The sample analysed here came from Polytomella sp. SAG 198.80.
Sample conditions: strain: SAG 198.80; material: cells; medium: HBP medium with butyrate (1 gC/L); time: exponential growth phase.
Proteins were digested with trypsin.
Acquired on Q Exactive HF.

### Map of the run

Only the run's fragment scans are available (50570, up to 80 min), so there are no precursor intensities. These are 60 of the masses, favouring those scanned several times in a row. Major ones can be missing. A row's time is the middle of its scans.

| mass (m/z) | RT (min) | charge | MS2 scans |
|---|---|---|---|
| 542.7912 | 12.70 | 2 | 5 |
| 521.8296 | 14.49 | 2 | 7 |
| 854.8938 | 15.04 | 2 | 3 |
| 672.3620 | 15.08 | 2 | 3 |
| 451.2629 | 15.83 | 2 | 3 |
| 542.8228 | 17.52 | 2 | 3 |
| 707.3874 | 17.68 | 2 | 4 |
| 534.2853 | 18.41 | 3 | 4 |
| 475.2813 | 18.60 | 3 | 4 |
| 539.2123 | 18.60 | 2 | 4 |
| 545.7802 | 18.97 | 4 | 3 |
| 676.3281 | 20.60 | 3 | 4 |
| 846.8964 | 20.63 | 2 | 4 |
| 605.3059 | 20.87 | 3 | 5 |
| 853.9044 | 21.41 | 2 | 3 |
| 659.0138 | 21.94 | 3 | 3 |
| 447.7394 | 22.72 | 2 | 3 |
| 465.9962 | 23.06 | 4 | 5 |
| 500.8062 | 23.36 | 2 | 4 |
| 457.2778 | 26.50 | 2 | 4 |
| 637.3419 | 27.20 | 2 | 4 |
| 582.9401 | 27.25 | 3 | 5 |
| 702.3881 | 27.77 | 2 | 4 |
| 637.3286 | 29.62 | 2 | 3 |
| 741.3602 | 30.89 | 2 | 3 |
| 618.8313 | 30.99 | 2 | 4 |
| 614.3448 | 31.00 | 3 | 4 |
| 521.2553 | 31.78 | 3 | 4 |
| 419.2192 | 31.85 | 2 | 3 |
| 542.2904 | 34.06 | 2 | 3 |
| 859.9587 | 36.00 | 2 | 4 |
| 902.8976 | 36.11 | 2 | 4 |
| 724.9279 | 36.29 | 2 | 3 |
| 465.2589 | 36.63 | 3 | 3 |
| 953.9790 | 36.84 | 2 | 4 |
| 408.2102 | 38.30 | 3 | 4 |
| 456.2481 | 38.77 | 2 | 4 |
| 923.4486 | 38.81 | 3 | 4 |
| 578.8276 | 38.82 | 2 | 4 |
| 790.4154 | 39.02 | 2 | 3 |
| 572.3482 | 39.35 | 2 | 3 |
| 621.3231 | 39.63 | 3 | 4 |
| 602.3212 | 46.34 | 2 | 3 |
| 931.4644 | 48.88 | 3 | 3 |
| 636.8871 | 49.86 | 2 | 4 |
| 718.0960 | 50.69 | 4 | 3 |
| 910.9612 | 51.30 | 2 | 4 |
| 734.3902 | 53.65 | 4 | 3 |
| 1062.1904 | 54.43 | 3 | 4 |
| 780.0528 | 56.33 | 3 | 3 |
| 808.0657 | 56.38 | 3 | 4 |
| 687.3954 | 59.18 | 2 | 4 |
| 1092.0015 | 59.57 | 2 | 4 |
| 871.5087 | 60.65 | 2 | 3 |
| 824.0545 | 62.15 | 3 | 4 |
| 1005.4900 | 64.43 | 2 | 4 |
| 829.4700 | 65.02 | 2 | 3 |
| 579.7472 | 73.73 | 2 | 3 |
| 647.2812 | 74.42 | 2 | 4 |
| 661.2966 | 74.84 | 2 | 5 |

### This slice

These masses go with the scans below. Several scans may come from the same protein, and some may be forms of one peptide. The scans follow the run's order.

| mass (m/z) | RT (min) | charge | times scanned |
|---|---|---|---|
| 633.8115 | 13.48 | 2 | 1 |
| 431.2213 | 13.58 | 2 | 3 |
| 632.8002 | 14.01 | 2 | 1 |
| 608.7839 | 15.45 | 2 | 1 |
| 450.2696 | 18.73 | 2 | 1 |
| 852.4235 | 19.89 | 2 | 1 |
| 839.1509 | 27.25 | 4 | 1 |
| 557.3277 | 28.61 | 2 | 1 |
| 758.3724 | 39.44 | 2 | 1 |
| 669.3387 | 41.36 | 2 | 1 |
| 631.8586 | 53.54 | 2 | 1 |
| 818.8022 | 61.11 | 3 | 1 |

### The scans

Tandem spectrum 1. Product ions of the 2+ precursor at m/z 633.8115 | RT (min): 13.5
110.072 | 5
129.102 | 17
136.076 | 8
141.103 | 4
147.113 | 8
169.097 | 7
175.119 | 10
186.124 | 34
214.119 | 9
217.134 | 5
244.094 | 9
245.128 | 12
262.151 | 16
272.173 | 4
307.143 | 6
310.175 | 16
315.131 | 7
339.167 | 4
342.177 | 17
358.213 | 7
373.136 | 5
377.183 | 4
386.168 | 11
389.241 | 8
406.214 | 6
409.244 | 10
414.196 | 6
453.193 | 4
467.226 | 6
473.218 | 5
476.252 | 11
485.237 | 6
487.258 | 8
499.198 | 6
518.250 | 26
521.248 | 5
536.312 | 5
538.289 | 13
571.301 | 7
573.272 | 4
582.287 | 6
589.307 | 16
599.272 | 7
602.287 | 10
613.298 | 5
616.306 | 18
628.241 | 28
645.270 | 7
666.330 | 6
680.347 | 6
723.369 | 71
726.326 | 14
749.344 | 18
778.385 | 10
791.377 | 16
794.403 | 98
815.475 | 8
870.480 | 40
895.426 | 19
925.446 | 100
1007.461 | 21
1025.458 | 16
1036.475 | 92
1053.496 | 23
ID: NVQMAGQEVYK - 0.99
Protein: beta-ketoacyl-[acyl-carrier-protein] synthase III (PPAR00522_LOCUS7390, A0A7S0USX3, Polytomella parva)
Annotated peaks: 129.102 y1-H2O | 136.076 Y immonium | 147.113 y1 | 186.124 a2 | 214.119 b2 | 310.175 y2 | 315.131 internal GQE | 342.177 b3 | 386.168 internal AGQE | 409.244 y3 | 414.196 internal GQEV | 473.218 b4 | 518.250 y9-H2O++ | 538.289 y4 | 723.369 y6 | 794.403 y7 | 925.446 y8 | 1036.475 y9-NH3 | 1053.496 y9

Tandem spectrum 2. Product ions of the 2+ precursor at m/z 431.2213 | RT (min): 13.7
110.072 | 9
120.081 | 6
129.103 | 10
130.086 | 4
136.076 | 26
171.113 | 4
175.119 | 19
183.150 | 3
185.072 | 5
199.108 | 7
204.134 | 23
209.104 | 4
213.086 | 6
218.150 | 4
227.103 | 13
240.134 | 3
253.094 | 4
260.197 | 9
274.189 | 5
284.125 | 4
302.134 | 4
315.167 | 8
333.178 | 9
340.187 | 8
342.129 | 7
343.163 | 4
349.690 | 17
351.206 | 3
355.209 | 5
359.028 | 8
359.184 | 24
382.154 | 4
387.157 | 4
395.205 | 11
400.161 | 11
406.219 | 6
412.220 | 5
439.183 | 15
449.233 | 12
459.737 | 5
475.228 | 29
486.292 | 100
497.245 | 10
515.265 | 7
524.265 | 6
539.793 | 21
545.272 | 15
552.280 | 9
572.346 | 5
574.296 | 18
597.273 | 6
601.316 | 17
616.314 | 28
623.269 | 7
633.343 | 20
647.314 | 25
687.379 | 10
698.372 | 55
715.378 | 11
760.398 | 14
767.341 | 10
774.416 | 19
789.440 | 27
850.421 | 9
ID: TPRSMNR - 0.90
Protein: Uncharacterized protein (PPAR00522_LOCUS14505, A0A7S0V845, Polytomella parva)
Annotated peaks: 171.113 a2 | 175.119 y1 | 199.108 b2 | 355.209 b3 | 760.398 y6

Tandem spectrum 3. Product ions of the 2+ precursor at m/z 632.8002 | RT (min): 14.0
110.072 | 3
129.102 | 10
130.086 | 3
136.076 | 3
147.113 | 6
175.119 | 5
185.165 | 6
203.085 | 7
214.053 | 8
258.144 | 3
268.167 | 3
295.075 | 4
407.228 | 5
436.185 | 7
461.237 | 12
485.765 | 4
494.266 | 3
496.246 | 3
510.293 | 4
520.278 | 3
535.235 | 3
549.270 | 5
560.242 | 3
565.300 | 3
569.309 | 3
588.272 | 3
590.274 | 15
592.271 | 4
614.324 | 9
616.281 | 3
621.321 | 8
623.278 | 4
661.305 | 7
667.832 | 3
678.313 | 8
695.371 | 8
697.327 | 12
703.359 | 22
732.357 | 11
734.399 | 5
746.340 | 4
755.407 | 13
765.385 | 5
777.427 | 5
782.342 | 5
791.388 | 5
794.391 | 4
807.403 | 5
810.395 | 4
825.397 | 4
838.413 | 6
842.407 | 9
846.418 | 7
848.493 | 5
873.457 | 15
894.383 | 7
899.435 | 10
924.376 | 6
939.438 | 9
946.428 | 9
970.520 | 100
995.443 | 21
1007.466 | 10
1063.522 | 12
ID: QQSELEIC[Carbamidomethyl]EK isolated at M+1 - 0.90
Protein: Dynein heavy chain (PPAR00522_LOCUS20519, A0A7S0VLJ4, Polytomella parva)
Annotated peaks: 129.102 y1-H2O | 130.086 y1-NH3 | 147.113 y1 | 258.144 y2-H2O | 436.185 y3 | 549.270 y4 | 678.313 y5 | 791.388 y6 | 810.395 b7-H2O | 1007.466 y8

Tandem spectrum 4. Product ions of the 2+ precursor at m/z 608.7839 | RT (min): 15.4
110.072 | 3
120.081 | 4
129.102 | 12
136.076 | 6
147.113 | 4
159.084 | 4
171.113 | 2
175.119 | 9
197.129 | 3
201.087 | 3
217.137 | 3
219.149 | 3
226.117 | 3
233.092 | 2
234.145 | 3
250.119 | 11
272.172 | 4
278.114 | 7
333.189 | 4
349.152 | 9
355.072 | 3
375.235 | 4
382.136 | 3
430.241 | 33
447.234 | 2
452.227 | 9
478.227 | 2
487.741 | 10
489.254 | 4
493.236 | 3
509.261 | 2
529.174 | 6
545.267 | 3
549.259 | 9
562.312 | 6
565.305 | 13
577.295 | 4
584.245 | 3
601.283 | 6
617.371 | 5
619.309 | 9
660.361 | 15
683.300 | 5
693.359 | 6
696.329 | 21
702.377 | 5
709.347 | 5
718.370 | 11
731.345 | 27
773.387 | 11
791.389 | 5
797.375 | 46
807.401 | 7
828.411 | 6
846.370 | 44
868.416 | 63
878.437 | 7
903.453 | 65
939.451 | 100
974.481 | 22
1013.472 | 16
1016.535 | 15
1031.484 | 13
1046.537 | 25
ID: NYAATFSEASR - 0.99
Protein: Uncharacterized protein (PPAR00522_LOCUS17158, A0A7S0YRN9, Polytomella parva)
Annotated peaks: 120.081 F immonium | 136.076 Y immonium | 175.119 y1 | 250.119 a2 | 278.114 b2 | 333.189 y3 | 349.152 b3 | 549.259 y5 | 696.329 y6 | 797.375 y7 | 868.416 y8 | 939.451 y9

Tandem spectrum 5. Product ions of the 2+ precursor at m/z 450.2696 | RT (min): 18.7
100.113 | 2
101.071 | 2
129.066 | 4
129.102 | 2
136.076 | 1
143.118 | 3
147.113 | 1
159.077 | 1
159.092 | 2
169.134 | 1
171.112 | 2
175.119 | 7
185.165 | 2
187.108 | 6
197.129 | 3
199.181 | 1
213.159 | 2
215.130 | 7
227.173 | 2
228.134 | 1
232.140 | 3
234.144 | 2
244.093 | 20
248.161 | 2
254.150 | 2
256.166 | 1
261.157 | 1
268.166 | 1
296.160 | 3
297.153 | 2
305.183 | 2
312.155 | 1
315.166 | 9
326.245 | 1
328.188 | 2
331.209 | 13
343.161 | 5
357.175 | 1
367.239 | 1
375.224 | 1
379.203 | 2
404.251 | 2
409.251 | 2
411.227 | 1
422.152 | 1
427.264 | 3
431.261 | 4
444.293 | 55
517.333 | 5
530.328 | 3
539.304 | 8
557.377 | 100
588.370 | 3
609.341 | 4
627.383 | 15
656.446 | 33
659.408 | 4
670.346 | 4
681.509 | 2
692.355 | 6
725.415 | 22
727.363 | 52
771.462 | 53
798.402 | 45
ID: no peptide assigned

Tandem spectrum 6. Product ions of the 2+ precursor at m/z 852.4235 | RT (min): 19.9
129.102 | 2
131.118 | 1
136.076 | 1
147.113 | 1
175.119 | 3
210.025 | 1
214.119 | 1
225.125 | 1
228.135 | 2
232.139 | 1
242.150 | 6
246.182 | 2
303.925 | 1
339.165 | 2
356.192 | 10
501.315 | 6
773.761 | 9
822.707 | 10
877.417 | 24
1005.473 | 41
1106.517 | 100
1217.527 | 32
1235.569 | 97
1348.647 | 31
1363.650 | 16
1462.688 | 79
ID: LQNLETQSC[Carbamidomethyl]EVNLR - 0.99
Protein: Uncharacterized protein (PPAR00522_LOCUS17158, A0A7S0YRN9, Polytomella parva)
Annotated peaks: 175.119 y1 | 214.119 internal VN | 225.125 b2-NH3 | 228.135 internal NL | 242.150 b2 | 339.165 b3-NH3 | 356.192 b3 | 501.315 y4 | 877.417 y7 | 1005.473 y8 | 1106.517 y9 | 1235.569 y10 | 1348.647 y11 | 1462.688 y12

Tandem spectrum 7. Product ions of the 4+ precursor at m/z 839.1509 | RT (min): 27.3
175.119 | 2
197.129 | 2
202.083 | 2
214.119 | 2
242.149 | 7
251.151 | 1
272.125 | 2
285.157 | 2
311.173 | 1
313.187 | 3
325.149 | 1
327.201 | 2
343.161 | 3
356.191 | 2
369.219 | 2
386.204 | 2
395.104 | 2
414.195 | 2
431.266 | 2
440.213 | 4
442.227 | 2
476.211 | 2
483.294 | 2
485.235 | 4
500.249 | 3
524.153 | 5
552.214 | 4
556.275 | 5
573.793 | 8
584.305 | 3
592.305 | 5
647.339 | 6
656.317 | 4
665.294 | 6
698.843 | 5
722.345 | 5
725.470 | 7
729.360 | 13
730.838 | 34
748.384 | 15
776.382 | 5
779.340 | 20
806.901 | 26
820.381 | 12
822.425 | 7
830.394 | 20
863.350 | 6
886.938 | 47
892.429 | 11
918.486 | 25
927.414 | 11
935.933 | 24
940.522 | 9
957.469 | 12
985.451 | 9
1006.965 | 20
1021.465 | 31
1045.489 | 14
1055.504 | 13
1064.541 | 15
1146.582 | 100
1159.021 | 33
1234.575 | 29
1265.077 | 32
ID: AAVVAAEAAAAAAATMHTNTNTNANTNTHTTNTR - 0.60
Protein: Uncharacterized protein (PPAR00522_LOCUS5319, A0A7S0YCN0, Polytomella parva), if the peptide is right
Annotated peaks: 175.119 y1 | 242.149 b3 | 483.294 b6 | 592.305 y5 | 729.360 y6 | 927.414 y8-NH3 | 1006.965 y18++ | 1045.489 y9 | 1265.077 y24++

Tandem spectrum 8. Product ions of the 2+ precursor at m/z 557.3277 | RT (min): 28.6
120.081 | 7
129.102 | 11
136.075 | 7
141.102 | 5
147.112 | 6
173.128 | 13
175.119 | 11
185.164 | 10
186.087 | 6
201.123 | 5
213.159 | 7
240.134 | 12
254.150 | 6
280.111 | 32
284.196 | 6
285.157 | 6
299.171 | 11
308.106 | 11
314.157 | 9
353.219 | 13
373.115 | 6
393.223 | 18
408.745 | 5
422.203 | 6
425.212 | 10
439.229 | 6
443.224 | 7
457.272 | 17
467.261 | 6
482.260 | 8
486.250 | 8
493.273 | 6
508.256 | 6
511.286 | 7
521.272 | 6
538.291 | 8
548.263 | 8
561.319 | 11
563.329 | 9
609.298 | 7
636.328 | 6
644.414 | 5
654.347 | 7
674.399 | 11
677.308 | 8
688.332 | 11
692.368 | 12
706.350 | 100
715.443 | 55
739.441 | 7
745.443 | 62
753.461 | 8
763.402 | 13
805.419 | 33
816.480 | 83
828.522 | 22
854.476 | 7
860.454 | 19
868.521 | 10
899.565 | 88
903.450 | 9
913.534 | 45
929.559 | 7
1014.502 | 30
ID: TVPAALETALK - 0.99
Protein: beta-ketoacyl-[acyl-carrier-protein] synthase III (PPAR00522_LOCUS7390, A0A7S0USX3, Polytomella parva)
Annotated peaks: 129.102 y1-H2O | 147.112 y1 | 173.128 a2 | 201.123 b2 | 240.134 internal PAA | 353.219 internal PAAL | 408.745 y8++ | 457.272 y9++ | 482.260 internal PAALE | 561.319 y5 | 674.399 y6 | 745.443 y7 | 816.480 y8 | 913.534 y9

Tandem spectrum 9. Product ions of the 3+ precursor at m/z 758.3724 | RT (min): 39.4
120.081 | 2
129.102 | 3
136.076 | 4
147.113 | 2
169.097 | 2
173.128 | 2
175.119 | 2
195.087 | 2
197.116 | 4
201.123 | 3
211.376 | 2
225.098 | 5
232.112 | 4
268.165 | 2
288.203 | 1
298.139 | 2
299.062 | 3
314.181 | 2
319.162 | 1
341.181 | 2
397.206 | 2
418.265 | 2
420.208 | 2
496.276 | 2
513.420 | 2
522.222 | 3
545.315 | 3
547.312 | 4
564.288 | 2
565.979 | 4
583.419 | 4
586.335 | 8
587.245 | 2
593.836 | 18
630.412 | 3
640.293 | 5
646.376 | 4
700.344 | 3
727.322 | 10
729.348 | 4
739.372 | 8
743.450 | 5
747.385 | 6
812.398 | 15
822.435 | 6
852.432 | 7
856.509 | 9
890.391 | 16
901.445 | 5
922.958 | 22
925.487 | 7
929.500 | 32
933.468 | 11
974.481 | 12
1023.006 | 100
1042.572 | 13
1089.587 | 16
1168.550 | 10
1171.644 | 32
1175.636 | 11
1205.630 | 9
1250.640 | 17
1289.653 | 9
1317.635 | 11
ID: no reliable match

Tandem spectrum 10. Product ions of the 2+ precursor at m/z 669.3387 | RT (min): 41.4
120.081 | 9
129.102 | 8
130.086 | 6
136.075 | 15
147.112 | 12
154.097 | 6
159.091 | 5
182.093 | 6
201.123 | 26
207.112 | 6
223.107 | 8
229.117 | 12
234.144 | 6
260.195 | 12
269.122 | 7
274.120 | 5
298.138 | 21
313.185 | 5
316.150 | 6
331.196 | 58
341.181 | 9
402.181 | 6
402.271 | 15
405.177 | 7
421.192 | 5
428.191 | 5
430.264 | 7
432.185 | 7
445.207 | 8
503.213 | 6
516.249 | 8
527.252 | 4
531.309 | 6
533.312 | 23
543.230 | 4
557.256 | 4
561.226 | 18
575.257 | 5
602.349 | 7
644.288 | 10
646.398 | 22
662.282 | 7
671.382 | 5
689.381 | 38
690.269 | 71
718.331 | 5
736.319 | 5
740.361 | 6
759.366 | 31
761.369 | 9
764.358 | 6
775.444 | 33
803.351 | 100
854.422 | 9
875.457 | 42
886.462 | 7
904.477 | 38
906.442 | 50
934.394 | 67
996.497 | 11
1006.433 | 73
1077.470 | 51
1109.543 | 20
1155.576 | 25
ID: DLSFWSATVPSK - 0.99
Protein: Nucleoplasmin-like domain-containing protein (PPAR00522_LOCUS3408, A0A7S0USL2, Polytomella parva)
Annotated peaks: 120.081 F immonium | 129.102 y1-H2O | 130.086 y1-NH3 | 147.112 y1 | 159.091 W immonium | 201.123 a2 | 229.117 b2 | 234.144 y2 | 298.138 b3-H2O | 313.185 y3-H2O | 316.150 b3 | 331.196 y3 | 430.264 y4 | 445.207 b4-H2O | 531.309 y5 | 602.349 y6 | 689.381 y7 | 736.319 b6 | 875.457 y8

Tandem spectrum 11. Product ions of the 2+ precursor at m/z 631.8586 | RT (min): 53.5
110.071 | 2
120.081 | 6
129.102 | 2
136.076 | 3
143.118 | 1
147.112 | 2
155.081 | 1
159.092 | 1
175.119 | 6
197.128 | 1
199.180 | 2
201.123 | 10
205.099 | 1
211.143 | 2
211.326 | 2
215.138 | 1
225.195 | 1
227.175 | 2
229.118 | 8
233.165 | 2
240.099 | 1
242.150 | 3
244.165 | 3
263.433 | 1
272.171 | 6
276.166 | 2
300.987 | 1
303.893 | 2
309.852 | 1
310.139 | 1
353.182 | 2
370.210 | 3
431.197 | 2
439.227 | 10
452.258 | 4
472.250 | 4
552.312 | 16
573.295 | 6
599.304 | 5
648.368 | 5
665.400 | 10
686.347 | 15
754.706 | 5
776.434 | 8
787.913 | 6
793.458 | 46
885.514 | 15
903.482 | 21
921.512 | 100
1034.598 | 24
ID: DLIQQLLYTR - 0.99
Protein: DNA2/NAM7 helicase-like C-terminal domain-containing protein (PPAR00522_LOCUS17989, A0A7S0VD58, Polytomella parva)
Annotated peaks: 136.076 Y immonium | 175.119 y1 | 199.180 internal LI-CO | 201.123 a2 | 227.175 internal LI | 229.118 b2 | 242.150 internal IQ | 276.166 y2 | 370.210 internal IQQ | 439.227 y3 | 552.312 y4 | 648.368 y5-NH3 | 665.400 y5 | 776.434 y6-NH3 | 793.458 y6 | 921.512 y7 | 1034.598 y8

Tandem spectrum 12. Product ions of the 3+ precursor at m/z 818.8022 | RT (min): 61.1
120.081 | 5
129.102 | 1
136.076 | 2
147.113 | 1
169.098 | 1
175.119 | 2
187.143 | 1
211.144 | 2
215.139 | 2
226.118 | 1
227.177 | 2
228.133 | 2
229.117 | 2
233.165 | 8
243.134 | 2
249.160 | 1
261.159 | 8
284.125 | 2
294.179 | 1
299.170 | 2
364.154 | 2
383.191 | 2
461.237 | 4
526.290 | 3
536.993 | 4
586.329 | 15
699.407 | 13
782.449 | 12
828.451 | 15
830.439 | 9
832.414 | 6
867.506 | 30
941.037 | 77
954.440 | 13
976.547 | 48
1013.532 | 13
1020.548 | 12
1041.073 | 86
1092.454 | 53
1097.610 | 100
ID: LFLEAFGIRPALLNAELPLNSR - 0.99
Protein: RNA helicase (PPAR00522_LOCUS13759, A0A7S0VAG7, Polytomella parva)
Annotated peaks: 120.081 F immonium | 169.098 internal PA | 175.119 y1 | 211.144 internal LP | 215.139 internal LE-CO | 227.177 internal LL | 228.133 internal LN | 233.165 a2 | 243.134 internal LE | 261.159 b2 | 299.170 internal LNA | 461.237 internal FLEA | 586.329 y5 | 699.407 y6 | 782.449 y14++ | 828.451 y7 | 867.506 y16++ | 941.037 y17++ | 976.547 y18++ | 1013.532 y9 | 1041.073 y19++ | 1097.610 y20++

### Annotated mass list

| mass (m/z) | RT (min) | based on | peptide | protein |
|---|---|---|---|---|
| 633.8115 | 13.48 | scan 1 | NVQMAGQEVYK | beta-ketoacyl-[acyl-carrier-protein] synthase III (A0A7S0USX3) |
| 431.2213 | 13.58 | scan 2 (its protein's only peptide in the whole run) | TPRSMNR | Uncharacterized protein (A0A7S0V845) (rests on one peptide) |
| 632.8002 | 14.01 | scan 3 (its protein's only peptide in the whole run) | QQSELEIC[Carbamidomethyl]EK isolated at M+1 | Dynein heavy chain (A0A7S0VLJ4) (rests on one peptide) |
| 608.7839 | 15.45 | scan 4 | NYAATFSEASR | Uncharacterized protein (A0A7S0YRN9) |
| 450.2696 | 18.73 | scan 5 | unassigned | - |
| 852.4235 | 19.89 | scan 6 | LQNLETQSC[Carbamidomethyl]EVNLR | Uncharacterized protein (A0A7S0YRN9) |
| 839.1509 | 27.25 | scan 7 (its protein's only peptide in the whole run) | AAVVAAEAAAAAAATMHTNTNTNANTNTHTTNTR (uncertain) | Uncharacterized protein (A0A7S0YCN0), if the peptide is right (rests on one peptide) |
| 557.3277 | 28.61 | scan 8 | TVPAALETALK | beta-ketoacyl-[acyl-carrier-protein] synthase III (A0A7S0USX3) |
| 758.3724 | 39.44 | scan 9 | unassigned | - |
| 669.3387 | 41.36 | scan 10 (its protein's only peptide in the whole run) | DLSFWSATVPSK | Nucleoplasmin-like domain-containing protein (A0A7S0USL2) (rests on one peptide) |
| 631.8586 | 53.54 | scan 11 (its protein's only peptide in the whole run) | DLIQQLLYTR | DNA2/NAM7 helicase-like C-terminal domain-containing protein (A0A7S0VD58) (rests on one peptide) |
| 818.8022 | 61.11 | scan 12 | LFLEAFGIRPALLNAELPLNSR | RNA helicase (A0A7S0VAG7) |

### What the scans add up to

- Scans 1 and 8: 2 peptides of beta-ketoacyl-[acyl-carrier-protein] synthase III (PPAR00522_LOCUS7390, A0A7S0USX3, Polytomella parva). These scans cover residues 286-296 and 301-311 of its 402 residues.
- Scans 4 and 6: 2 peptides of Uncharacterized protein (PPAR00522_LOCUS17158, A0A7S0YRN9, Polytomella parva). These scans cover residues 291-301 and 420-433 of its 1159 residues.